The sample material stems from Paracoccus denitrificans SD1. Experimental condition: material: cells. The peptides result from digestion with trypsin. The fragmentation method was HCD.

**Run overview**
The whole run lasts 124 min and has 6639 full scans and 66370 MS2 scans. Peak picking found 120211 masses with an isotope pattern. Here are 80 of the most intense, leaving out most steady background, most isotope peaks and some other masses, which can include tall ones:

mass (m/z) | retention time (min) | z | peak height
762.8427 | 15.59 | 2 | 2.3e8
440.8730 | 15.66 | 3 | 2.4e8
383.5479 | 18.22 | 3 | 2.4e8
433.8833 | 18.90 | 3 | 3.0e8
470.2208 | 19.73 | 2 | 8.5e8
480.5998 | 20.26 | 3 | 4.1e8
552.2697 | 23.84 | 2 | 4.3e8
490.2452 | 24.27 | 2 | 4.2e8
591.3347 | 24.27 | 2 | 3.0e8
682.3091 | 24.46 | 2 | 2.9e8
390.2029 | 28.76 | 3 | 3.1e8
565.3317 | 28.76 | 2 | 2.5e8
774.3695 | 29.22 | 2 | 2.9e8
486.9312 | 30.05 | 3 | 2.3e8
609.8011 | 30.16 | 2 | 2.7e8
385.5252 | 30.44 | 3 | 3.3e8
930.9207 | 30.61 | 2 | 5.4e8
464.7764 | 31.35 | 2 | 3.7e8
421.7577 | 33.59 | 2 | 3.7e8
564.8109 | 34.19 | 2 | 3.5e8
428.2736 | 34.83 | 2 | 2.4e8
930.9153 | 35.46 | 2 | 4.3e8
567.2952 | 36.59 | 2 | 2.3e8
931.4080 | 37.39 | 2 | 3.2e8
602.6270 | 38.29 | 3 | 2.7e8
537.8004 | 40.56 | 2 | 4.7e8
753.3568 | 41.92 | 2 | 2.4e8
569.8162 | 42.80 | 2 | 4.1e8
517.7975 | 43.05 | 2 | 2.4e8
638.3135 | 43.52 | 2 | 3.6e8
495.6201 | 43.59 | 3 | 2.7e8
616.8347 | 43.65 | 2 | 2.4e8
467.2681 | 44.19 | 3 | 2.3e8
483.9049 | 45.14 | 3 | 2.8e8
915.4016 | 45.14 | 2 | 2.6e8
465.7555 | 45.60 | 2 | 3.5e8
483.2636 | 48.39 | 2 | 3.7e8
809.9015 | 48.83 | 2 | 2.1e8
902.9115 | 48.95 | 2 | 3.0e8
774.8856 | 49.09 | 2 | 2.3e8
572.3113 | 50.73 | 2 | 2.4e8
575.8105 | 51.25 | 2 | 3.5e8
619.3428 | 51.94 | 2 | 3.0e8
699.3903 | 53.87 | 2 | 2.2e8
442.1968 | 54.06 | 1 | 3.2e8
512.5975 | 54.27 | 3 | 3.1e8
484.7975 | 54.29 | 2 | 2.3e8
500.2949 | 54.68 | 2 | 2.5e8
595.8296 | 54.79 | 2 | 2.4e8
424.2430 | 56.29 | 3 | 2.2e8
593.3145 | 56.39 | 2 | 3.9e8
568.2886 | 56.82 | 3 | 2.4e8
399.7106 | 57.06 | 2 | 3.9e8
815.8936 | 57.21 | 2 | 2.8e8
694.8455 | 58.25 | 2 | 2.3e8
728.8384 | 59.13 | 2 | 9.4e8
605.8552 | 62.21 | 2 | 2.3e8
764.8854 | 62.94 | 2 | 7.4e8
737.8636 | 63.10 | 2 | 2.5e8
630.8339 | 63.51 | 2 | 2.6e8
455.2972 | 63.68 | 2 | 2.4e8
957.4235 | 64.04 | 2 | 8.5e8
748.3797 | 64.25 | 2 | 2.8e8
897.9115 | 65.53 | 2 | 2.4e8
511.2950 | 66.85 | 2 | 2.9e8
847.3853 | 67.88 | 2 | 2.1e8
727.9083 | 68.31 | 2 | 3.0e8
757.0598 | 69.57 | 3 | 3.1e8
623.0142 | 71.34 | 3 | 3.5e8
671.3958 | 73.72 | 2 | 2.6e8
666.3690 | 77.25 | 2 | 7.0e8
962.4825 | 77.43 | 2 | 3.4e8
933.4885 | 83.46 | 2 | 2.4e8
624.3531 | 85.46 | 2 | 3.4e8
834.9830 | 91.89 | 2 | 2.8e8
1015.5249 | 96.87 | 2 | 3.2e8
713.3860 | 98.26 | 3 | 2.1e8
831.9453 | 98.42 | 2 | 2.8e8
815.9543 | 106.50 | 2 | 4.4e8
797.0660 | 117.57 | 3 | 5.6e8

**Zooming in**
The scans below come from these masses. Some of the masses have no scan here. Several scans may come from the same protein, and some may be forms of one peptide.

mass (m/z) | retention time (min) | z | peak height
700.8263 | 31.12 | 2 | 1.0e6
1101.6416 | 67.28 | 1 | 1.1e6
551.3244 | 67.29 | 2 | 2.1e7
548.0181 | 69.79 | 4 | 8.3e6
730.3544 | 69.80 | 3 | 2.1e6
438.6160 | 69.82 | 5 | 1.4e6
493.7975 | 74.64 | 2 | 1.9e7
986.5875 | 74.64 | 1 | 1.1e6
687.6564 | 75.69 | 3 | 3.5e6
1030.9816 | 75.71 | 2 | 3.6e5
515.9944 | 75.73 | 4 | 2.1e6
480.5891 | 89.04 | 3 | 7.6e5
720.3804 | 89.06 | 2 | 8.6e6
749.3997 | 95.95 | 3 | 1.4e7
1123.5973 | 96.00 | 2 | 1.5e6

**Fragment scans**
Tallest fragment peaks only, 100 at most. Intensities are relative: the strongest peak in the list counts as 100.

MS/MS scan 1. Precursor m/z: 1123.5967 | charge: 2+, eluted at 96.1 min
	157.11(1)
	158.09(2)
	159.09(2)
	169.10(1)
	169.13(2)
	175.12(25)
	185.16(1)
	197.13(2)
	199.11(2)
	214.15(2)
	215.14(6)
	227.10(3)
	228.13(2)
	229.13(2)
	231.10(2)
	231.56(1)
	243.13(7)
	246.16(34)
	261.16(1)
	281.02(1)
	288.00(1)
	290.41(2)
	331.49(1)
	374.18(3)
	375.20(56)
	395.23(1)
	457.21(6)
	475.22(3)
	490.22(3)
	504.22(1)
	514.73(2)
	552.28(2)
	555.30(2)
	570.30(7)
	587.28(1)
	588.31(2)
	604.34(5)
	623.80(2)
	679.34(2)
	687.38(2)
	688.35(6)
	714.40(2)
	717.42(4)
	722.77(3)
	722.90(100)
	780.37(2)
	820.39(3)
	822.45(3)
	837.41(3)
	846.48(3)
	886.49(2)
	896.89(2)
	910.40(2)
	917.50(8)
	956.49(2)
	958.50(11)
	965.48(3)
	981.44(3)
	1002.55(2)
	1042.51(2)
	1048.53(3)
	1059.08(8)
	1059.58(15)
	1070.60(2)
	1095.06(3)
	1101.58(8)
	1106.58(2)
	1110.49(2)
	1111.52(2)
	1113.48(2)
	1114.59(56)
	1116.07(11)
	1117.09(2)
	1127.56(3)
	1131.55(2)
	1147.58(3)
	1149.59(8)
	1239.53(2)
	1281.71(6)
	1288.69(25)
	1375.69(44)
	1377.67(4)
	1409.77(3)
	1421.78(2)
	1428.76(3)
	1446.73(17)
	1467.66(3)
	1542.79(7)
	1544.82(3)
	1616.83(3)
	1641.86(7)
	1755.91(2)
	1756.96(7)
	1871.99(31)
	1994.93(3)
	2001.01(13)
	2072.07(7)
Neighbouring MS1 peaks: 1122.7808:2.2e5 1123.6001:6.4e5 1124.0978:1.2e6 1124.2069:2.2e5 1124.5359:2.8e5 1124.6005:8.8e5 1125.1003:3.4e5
Likeliest peptide: EIMTLVDRPLIQYAIDEAR
ID confidence: very strong
From: UTP--glucose-1-phosphate uridylyltransferase (Pden_2297, A1B4E4)
Assignments: 722.90 is y12²⁺, 1114.59 is precursor-H2O²⁺, 375.20 is y3, 246.16 is y2, 1871.99 is b16, 1288.69 is y11, 175.12 is y1, 1059.58 is y18²⁺ 13C, 2001.01 is b17, 958.50 is b8, 1059.08 is y18²⁺, 1756.96 is b15, 1641.86 is y14-NH3, 243.13 is b2, 2072.07 is b18, 570.30 is b5-H2O, 1542.79 is y13-NH3, 457.21 is b4-H2O, 215.14 is a2, 1281.71 is b11, 475.22 is b4, 965.48 is y8, 837.41 is y7, 490.22 is y4, 1409.77 is b12, 820.39 is y7-NH3, 374.18 is b3, 822.45 is b14²⁺, 229.13 is y2-NH3, 886.49 is y15²⁺, 687.38 is b6, 158.09 is y1-NH3, 588.31 is b5, 157.11 is y1-H2O

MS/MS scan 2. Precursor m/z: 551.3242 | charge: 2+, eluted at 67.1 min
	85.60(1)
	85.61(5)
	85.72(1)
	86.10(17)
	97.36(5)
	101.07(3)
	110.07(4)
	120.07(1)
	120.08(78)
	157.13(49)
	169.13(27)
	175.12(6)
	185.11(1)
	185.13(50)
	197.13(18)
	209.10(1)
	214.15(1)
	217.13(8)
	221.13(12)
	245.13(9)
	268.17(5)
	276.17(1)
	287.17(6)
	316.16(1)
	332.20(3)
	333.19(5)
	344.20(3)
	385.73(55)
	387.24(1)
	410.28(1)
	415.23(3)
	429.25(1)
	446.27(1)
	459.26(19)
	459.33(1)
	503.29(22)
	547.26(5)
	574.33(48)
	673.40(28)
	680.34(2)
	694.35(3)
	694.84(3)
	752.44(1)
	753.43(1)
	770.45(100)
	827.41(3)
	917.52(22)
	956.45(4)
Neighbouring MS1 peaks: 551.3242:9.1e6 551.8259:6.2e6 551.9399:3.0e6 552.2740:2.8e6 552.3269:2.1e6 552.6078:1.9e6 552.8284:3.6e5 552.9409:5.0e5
Likeliest peptide: AIFPVAGLGTR
ID confidence: very strong
From: UTP--glucose-1-phosphate uridylyltransferase (Pden_2297, A1B4E4)
Assignments: 770.45 is y8, 120.08 is immonium F, 385.73 is y8²⁺, 185.13 is b2, 157.13 is a2, 574.33 is y6, 673.40 is y7, 169.13 is internal PV-CO, 917.52 is y9, 503.29 is y5, 459.26 is y9²⁺, 197.13 is internal PV, 86.10 is immonium L/I, 245.13 is internal FP, 217.13 is internal FP-CO, 175.12 is y1, 268.17 is internal PVA, 333.19 is y3, 344.20 is internal FPV, 332.20 is b3, 415.23 is internal FPVA, 446.27 is y4, 753.43 is y8-NH3, 316.16 is y3-NH3, 276.17 is y2, 429.25 is b4, 752.44 is y8-H2O

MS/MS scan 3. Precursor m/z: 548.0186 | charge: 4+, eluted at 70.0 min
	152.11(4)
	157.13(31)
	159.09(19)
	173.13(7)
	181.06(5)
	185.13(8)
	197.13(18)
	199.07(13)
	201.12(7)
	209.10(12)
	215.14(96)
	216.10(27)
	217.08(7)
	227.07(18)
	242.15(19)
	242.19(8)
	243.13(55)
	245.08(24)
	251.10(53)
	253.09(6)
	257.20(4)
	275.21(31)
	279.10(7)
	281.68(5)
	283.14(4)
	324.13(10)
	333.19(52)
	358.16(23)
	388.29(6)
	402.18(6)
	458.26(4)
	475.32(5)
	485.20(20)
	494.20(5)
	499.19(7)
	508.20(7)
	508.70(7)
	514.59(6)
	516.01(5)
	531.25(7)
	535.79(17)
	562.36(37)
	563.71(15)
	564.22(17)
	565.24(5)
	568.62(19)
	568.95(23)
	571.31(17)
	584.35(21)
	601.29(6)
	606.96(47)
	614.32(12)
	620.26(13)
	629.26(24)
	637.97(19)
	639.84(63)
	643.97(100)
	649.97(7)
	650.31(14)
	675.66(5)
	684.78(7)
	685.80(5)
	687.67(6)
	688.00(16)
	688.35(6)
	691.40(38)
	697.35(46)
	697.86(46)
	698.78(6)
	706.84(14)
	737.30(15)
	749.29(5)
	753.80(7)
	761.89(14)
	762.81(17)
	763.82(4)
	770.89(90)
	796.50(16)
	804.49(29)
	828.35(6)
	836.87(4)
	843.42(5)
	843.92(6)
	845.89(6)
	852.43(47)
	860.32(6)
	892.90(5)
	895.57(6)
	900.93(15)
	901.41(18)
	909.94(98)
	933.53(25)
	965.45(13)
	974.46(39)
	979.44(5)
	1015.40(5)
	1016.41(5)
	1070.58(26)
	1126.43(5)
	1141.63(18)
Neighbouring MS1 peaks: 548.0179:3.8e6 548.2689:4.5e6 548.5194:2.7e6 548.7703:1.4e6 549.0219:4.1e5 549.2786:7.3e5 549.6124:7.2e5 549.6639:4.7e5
Likeliest peptide: GALEDYFDHAHELESSLKK
ID confidence: very strong
From: UTP--glucose-1-phosphate uridylyltransferase (Pden_2297, A1B4E4)
Assignments: 909.94 is y15²⁺, 215.14 is internal LE-CO, 770.89 is y13²⁺, 639.84 is y11²⁺, 243.13 is internal LE, 251.10 is internal DY-CO, 606.96 is y15³⁺, 852.43 is y14²⁺, 974.46 is y16²⁺, 691.40 is y6, 562.36 is y5, 157.13 is internal AL-CO, 275.21 is y2, 804.49 is y7, 1070.58 is y9, 933.53 is y8, 245.08 is internal ED, 568.95 is y14³⁺ 13C, 358.16 is internal LED, 242.15 is b3, 568.62 is y14³⁺, 227.07 is internal ED-H2O, 1141.63 is y10, 901.41 is y15-NH3²⁺, 535.79 is y9²⁺, 571.31 is y10²⁺, 900.93 is y15-H2O²⁺, 761.89 is y13-H2O²⁺, 650.31 is y16³⁺ 13C, 965.45 is y16-H2O²⁺, 199.07 is internal ES-H2O, 209.10 is internal HA, 324.13 is internal DHA, 242.19 is internal LK, 185.13 is internal AL, 279.10 is internal DY, 201.12 is internal SL, 649.97 is y16³⁺, 173.13 is internal SL-CO, 217.08 is internal ES, 843.92 is y14-NH3²⁺, 687.67 is y17³⁺, 253.09 is internal DH, 388.29 is y3, 688.35 is y12-H2O²⁺, 516.01 is y17⁴⁺, 281.68 is y5²⁺, 475.32 is y4, 843.42 is y14-H2O²⁺, 257.20 is y2-H2O, 458.26 is y8-H2O²⁺

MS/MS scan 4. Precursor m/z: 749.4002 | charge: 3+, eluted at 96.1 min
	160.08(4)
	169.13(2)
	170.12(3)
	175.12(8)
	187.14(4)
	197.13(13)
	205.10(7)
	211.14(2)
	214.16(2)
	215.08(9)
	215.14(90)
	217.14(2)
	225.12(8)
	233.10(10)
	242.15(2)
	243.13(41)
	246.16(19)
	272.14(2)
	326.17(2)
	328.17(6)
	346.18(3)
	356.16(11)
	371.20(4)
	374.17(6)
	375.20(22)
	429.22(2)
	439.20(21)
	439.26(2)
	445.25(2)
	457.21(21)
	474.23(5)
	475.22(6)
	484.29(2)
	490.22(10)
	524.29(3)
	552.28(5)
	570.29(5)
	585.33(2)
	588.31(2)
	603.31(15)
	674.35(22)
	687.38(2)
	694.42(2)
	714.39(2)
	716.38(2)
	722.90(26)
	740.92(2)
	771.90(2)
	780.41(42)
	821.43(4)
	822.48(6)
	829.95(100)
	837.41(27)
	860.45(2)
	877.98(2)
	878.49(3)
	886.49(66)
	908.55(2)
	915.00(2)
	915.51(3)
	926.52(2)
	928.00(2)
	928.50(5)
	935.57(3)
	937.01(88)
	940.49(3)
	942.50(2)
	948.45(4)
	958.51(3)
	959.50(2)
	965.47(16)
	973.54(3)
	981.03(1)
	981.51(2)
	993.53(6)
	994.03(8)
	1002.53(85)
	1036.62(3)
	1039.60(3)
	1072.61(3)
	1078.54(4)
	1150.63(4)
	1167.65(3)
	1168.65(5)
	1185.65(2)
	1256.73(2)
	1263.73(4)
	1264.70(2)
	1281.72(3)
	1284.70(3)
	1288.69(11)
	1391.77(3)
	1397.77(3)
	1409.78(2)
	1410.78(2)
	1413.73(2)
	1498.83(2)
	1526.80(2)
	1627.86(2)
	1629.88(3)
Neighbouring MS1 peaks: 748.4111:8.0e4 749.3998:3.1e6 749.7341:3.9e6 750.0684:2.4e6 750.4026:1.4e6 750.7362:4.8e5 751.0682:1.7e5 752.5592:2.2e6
The same neutral mass as scan 1, in a different charge state and at about the same time. Shared peaks include that scan's y2, y3, y4, y7, y8, y11, y12²⁺ and y15²⁺.
Likeliest peptide: EIMTLVDRPLIQYAIDEAR
ID confidence: very strong
From: UTP--glucose-1-phosphate uridylyltransferase (Pden_2297, A1B4E4)
Assignments: 829.95 is y14²⁺, 215.14 is a2, 937.01 is y16²⁺, 1002.53 is y17²⁺, 886.49 is y15²⁺, 780.41 is y13²⁺, 243.13 is b2, 837.41 is y7, 722.90 is y12²⁺, 674.35 is y6, 375.20 is y3, 457.21 is b4-H2O, 246.16 is y2, 965.47 is y8, 603.31 is y5, 356.16 is b3-H2O, 1288.69 is y11, 490.22 is y4, 233.10 is internal MT, 215.08 is internal MT-H2O, 225.12 is b2-H2O, 175.12 is y1, 994.03 is y17-NH3²⁺, 205.10 is internal MT-CO, 374.17 is b3, 475.22 is b4, 993.53 is y17-H2O²⁺, 570.29 is b5-H2O, 928.50 is y16-NH3²⁺, 1168.65 is b10, 474.23 is y8-H2O²⁺, 1150.63 is b10-H2O, 948.45 is y8-NH3, 371.20 is internal VDR, 821.43 is y14-NH3²⁺, 1078.54 is y9, 1281.72 is b11, 346.18 is a3, 878.49 is y15-NH3²⁺ 13C, 1391.77 is b12-H2O, 940.49 is b8-H2O, 877.98 is y15-NH3²⁺, 242.15 is internal IQ, 771.90 is y13-NH3²⁺, 1264.70 is b11-NH3, 1410.78 is b12 13C, 211.14 is internal PL, 588.31 is b5, 1409.78 is b12, 272.14 is internal DR, 687.38 is b6, 484.29 is internal LVDR, 445.25 is internal MTLV, 714.39 is y12-NH3²⁺, 214.16 is internal IQ-CO

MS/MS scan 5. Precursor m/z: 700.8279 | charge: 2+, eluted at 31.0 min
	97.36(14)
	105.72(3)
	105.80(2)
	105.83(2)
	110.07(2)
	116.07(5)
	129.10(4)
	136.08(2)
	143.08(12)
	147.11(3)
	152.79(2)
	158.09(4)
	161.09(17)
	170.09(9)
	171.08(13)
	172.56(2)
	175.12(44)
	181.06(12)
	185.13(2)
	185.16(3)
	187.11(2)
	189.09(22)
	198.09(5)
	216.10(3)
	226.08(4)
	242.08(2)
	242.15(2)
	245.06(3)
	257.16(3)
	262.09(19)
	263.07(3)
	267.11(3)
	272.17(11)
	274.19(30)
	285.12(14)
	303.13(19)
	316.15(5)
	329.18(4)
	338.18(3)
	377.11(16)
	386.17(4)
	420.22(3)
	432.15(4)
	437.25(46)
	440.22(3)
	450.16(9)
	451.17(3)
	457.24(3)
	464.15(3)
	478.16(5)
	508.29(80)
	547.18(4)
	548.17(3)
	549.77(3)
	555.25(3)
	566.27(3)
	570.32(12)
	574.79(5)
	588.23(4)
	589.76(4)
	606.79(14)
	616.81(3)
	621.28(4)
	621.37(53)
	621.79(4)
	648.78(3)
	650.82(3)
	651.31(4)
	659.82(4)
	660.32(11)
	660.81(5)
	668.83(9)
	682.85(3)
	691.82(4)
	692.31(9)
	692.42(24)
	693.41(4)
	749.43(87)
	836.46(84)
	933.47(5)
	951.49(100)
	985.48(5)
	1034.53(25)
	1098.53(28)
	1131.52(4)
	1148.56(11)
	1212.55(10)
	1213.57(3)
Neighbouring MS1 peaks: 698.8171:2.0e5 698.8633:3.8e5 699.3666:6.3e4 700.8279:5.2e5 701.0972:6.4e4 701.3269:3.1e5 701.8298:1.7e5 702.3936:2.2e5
Likeliest peptide: STNM[Oxidation]DSGAIAYVR
ID confidence: very strong
From: UTP--glucose-1-phosphate uridylyltransferase (Pden_2297, A1B4E4)
Assignments: 951.49 is y9, 749.43 is y7, 836.46 is y8, 508.29 is y4, 621.37 is y5, 437.25 is y3, 175.12 is y1, 274.19 is y2, 1098.53 is y10, 1034.53 is y10-CH4SO, 189.09 is b2, 262.09 is internal NM[Oxidation], 303.13 is b3, 161.09 is a2, 377.11 is internal NM[Oxidation]D, 285.12 is b3-H2O, 606.79 is y11²⁺, 171.08 is b2-H2O, 1148.56 is y11-CH4SO, 668.83 is precursor-CH4SO²⁺, 692.31 is precursor-NH3²⁺, 450.16 is b4, 574.79 is y11-CH4SO²⁺, 478.16 is internal TNM[Oxidation]D, 198.09 is internal TN-H2O, 588.23 is b6-CH4SO, 386.17 is b4-CH4SO, 547.18 is b5-H2O, 329.18 is internal SGAI, 432.15 is b4-H2O, 158.09 is y1-NH3, 691.82 is precursor-H2O²⁺, 548.17 is b5-NH3, 216.10 is internal TN, 464.15 is internal NM[Oxidation]DS, 257.16 is y2-NH3, 549.77 is y10²⁺, 263.07 is internal M[Oxidation]D, 420.22 is y3-NH3, 136.08 is immonium Y, 242.15 is internal GAI, 185.13 is internal AI

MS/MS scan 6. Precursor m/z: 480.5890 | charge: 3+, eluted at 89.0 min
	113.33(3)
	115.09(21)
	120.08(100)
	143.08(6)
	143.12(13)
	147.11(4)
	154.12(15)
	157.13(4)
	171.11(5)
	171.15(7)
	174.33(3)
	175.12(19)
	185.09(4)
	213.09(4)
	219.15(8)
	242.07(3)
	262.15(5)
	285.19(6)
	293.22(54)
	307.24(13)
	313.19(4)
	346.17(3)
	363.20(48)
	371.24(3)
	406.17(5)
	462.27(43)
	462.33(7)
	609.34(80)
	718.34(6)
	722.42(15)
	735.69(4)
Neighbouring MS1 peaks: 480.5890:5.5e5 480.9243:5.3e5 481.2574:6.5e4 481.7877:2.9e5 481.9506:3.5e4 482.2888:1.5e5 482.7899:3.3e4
Likeliest peptide: AAGIEEFIFVTSR
ID confidence: very strong
From: UTP--glucose-1-phosphate uridylyltransferase (Pden_2297, A1B4E4)
Assignments: 120.08 is immonium F, 609.34 is y5, 363.20 is y3, 462.27 is y4, 115.09 is a2, 175.12 is y1, 722.42 is y6, 143.12 is internal GI-CO, 718.34 is b7, 285.19 is a4, 143.08 is b2, 171.11 is internal GI, 262.15 is y2, 313.19 is b4, 346.17 is y3-NH3

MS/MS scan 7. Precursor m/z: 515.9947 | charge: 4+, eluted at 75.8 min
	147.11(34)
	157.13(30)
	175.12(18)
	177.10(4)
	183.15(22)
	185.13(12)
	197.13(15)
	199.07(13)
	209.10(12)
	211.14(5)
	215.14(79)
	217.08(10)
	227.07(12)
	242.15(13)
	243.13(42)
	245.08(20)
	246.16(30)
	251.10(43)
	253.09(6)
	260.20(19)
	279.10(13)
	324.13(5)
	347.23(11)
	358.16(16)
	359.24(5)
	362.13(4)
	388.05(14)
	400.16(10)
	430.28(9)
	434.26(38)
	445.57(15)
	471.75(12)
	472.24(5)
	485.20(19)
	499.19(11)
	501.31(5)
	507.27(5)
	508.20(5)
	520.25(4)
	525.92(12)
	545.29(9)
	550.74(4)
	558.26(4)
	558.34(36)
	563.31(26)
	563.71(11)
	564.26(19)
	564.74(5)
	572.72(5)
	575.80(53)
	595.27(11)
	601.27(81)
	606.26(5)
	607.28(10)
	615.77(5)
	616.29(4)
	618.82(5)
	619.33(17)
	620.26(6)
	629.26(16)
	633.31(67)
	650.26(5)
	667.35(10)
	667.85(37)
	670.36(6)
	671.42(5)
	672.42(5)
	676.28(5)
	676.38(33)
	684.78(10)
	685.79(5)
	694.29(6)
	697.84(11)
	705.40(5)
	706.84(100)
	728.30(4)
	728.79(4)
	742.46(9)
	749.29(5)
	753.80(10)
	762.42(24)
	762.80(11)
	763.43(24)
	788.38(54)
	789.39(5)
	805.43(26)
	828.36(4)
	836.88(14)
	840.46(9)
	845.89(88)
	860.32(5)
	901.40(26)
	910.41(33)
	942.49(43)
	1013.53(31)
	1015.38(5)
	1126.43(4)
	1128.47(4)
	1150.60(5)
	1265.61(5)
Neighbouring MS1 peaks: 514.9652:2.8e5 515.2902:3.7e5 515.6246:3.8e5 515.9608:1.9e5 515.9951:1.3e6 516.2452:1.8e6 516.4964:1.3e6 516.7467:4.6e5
Relative to scan 3, the neutral mass is about 128.10 Da lighter. Recurring here: scan 3's b3. Moved by the same mass: that scan's y2 to 147.11 (y1 here), y3 to 260.20 (y2 here), y4 to 347.23 (y3 here), y5 to 434.26 (y4 here), y6 to 563.31 (y5 here).
Likeliest peptide: GALEDYFDHAHELESSLK
ID confidence: very strong
From: UTP--glucose-1-phosphate uridylyltransferase (Pden_2297, A1B4E4)
Assignments: 706.84 is y12²⁺, 845.89 is y14²⁺, 215.14 is internal LE-CO, 633.31 is y11²⁺, 788.38 is y13²⁺, 575.80 is y10²⁺, 942.49 is y8, 251.10 is internal DY-CO, 243.13 is internal LE, 434.26 is y4, 147.11 is y1, 676.38 is y6, 910.41 is y15²⁺, 1013.53 is y9, 157.13 is internal AL-CO, 563.31 is y5, 805.43 is y7, 245.08 is internal ED, 260.20 is y2, 564.26 is y14³⁺, 358.16 is internal LED, 836.88 is y14-H2O²⁺, 242.15 is b3, 199.07 is internal ES-H2O, 279.10 is internal DY, 185.13 is internal AL, 227.07 is internal ED-H2O, 525.92 is y13³⁺, 209.10 is internal HA, 471.75 is y8²⁺, 697.84 is y12-H2O²⁺, 347.23 is y3, 607.28 is y15³⁺, 400.16 is internal FDH, 217.08 is internal ES, 545.29 is y5-H2O, 253.09 is internal DH, 324.13 is internal DHA, 507.27 is y9²⁺, 1265.61 is y11

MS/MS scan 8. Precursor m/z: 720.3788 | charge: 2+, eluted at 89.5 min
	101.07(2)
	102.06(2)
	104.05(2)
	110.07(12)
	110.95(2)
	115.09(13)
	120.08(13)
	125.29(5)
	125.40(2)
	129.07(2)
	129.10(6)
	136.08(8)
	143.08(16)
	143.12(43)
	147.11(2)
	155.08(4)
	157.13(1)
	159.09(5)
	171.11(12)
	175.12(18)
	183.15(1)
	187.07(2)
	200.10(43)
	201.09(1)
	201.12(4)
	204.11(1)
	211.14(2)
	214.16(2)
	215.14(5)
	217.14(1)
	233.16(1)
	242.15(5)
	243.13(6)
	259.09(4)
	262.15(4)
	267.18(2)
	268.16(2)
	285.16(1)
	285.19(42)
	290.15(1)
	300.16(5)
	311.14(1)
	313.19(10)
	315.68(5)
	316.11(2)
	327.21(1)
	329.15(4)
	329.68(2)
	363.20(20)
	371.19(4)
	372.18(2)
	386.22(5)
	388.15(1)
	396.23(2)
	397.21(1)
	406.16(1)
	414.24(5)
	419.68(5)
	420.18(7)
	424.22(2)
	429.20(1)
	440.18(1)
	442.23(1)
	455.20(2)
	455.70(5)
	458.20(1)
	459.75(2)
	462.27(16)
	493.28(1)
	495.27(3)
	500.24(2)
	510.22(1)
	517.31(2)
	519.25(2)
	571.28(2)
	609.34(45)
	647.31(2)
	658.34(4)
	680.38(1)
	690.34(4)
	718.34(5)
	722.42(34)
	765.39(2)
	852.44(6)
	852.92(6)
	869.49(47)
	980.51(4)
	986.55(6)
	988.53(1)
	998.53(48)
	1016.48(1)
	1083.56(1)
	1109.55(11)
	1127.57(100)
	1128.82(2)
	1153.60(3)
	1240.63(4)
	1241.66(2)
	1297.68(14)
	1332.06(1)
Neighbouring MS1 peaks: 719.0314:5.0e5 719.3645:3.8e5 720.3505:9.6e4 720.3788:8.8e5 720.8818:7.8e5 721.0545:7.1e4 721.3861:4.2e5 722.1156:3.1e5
Same neutral mass as scan 6, at another charge and at about the same time. The peaks in common include that scan's b4, b7, y1, y2, y3, y4, y5 and y6.
Likeliest peptide: AAGIEEFIFVTSR
ID confidence: very strong
From: UTP--glucose-1-phosphate uridylyltransferase (Pden_2297, A1B4E4)
Assignments: 1127.57 is y9, 998.53 is y8, 869.49 is y7, 609.34 is y5, 200.10 is b3, 143.12 is internal GI-CO, 285.19 is a4, 722.42 is y6, 363.20 is y3, 175.12 is y1, 462.27 is y4, 143.08 is b2, 1297.68 is y11, 120.08 is immonium F, 115.09 is a2, 171.11 is internal GI, 1109.55 is y9-H2O, 313.19 is b4, 243.13 is internal IE, 414.24 is a5, 242.15 is internal AGI, 215.14 is internal IE-CO, 300.16 is internal GIE, 718.34 is b7, 259.09 is internal EE, 980.51 is y8-H2O, 201.12 is internal VT, 371.19 is internal AGIE, 262.15 is y2, 690.34 is a7, 424.22 is b5-H2O, 519.25 is internal IEEF, 102.06 is immonium E, 571.28 is b6, 101.07 is internal AG-CO, 129.07 is internal AG, 429.20 is internal GIEE, 442.23 is b5, 406.16 is internal EEF, 388.15 is internal EEF-H2O

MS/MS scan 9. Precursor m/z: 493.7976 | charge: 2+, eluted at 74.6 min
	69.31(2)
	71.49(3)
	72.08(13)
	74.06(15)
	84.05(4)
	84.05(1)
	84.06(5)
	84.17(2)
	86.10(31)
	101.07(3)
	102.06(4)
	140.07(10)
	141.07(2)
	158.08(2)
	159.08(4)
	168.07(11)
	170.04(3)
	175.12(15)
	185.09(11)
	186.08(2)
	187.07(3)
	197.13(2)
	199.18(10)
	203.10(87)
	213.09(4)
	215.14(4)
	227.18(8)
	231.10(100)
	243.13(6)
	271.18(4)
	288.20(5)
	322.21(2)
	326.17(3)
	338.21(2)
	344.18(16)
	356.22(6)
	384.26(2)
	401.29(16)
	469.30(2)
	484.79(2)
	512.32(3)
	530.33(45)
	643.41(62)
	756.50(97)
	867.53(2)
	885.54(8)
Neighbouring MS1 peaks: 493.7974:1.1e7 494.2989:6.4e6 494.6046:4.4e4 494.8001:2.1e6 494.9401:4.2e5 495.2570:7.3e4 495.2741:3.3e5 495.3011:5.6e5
Likeliest peptide: TELLEILR
ID confidence: very strong
From: UTP--glucose-1-phosphate uridylyltransferase (Pden_2297, A1B4E4)
Assignments: 231.10 is b2, 756.50 is y6, 203.10 is a2, 643.41 is y5, 530.33 is y4, 86.10 is immonium L/I, 344.18 is b3, 401.29 is y3, 74.06 is a1, 175.12 is y1, 199.18 is internal LL-CO, 885.54 is y7, 227.18 is internal LL, 243.13 is internal EL, 356.22 is internal ELL, 288.20 is y2, 102.06 is immonium E, 213.09 is b2-H2O, 84.05 is immonium E-H2O, 215.14 is internal EL-CO, 271.18 is y2-NH3, 326.17 is b3-H2O, 512.32 is y4-H2O, 867.53 is y7-H2O, 484.79 is precursor-H2O²⁺, 338.21 is internal ELL-H2O, 322.21 is y5²⁺, 384.26 is y3-NH3, 469.30 is internal LLEI

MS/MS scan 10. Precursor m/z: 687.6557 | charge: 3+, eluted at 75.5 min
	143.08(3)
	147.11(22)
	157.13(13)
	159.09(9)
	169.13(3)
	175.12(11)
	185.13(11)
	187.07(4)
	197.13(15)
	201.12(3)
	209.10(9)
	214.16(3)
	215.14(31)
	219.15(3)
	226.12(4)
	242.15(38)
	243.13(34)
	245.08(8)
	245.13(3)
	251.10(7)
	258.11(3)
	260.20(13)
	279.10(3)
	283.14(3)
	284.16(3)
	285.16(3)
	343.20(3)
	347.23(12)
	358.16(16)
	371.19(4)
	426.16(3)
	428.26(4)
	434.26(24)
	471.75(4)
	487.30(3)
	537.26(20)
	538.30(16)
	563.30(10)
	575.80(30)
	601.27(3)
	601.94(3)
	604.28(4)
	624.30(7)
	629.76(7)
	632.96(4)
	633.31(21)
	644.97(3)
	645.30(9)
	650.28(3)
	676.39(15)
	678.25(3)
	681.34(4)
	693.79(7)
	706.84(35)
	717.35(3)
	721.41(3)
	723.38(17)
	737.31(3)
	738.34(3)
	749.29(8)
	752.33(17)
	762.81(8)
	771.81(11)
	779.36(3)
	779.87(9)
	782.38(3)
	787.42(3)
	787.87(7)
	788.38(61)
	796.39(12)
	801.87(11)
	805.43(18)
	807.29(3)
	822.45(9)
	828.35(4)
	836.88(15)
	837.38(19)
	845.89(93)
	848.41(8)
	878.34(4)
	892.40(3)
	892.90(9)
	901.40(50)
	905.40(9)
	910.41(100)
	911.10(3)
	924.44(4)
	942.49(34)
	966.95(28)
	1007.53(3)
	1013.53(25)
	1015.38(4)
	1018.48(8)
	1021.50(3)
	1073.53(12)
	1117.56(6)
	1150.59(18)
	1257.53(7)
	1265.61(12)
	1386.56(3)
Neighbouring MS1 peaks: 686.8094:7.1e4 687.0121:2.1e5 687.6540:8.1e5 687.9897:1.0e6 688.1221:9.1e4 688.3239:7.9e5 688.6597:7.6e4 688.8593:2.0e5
The same neutral mass as scan 7, in a different charge state and at about the same time. The peaks in common include scan 7's y9, y10²⁺, y11, y11²⁺, y12²⁺, y13²⁺, y14²⁺ and y15²⁺.
Likeliest peptide: GALEDYFDHAHELESSLK
ID confidence: very strong
From: UTP--glucose-1-phosphate uridylyltransferase (Pden_2297, A1B4E4)
Assignments: 910.41 is y15²⁺, 845.89 is y14²⁺, 788.38 is y13²⁺, 242.15 is b3, 706.84 is y12²⁺, 243.13 is internal LE, 942.49 is y8, 215.14 is internal LE-CO, 575.80 is y10²⁺, 966.95 is y16²⁺, 1013.53 is y9, 434.26 is y4, 147.11 is y1, 633.31 is y11²⁺, 837.38 is y14-NH3²⁺, 1150.59 is y10, 805.43 is y7, 358.16 is internal LED, 676.39 is y6, 836.88 is y14-H2O²⁺, 157.13 is internal AL-CO, 260.20 is y2, 1265.61 is y11, 347.23 is y3, 185.13 is internal AL, 563.30 is y5, 209.10 is internal HA, 779.87 is y13-NH3²⁺, 245.08 is internal ED, 624.30 is y11-H2O²⁺, 251.10 is internal DY-CO, 371.19 is b4, 471.75 is y8²⁺, 279.10 is internal DY, 426.16 is internal DYF, 201.12 is internal SL, 343.20 is a4, 644.97 is y16³⁺, 214.16 is a3, 787.42 is y7-H2O

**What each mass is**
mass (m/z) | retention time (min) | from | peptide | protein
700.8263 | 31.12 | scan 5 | STNM[Oxidation]DSGAIAYVR | UTP--glucose-1-phosphate uridylyltransferase (A1B4E4)
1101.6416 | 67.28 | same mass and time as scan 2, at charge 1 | AIFPVAGLGTR | UTP--glucose-1-phosphate uridylyltransferase (A1B4E4)
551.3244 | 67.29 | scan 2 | AIFPVAGLGTR | UTP--glucose-1-phosphate uridylyltransferase (A1B4E4)
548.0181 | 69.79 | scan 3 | GALEDYFDHAHELESSLKK | UTP--glucose-1-phosphate uridylyltransferase (A1B4E4)
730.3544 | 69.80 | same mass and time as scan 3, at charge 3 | GALEDYFDHAHELESSLKK | UTP--glucose-1-phosphate uridylyltransferase (A1B4E4)
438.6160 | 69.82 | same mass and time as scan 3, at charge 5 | GALEDYFDHAHELESSLKK | UTP--glucose-1-phosphate uridylyltransferase (A1B4E4)
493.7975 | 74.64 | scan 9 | TELLEILR | UTP--glucose-1-phosphate uridylyltransferase (A1B4E4)
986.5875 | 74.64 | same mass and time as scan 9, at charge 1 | TELLEILR | UTP--glucose-1-phosphate uridylyltransferase (A1B4E4)
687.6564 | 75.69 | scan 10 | GALEDYFDHAHELESSLK | UTP--glucose-1-phosphate uridylyltransferase (A1B4E4)
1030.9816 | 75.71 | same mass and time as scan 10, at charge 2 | GALEDYFDHAHELESSLK | UTP--glucose-1-phosphate uridylyltransferase (A1B4E4)
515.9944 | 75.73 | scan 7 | GALEDYFDHAHELESSLK | UTP--glucose-1-phosphate uridylyltransferase (A1B4E4)
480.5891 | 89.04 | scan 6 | AAGIEEFIFVTSR | UTP--glucose-1-phosphate uridylyltransferase (A1B4E4)
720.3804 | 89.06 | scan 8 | AAGIEEFIFVTSR | UTP--glucose-1-phosphate uridylyltransferase (A1B4E4)
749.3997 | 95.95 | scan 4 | EIMTLVDRPLIQYAIDEAR | UTP--glucose-1-phosphate uridylyltransferase (A1B4E4)
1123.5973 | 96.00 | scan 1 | EIMTLVDRPLIQYAIDEAR | UTP--glucose-1-phosphate uridylyltransferase (A1B4E4)

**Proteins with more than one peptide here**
- Scans 1, 2, 3, 4, 5, 6, 7, 8, 9 and 10: 7 peptides of UTP--glucose-1-phosphate uridylyltransferase (Pden_2297, A1B4E4). These scans cover residues 8-18, 29-60, 63-81 and 85-105 of its 296 residues.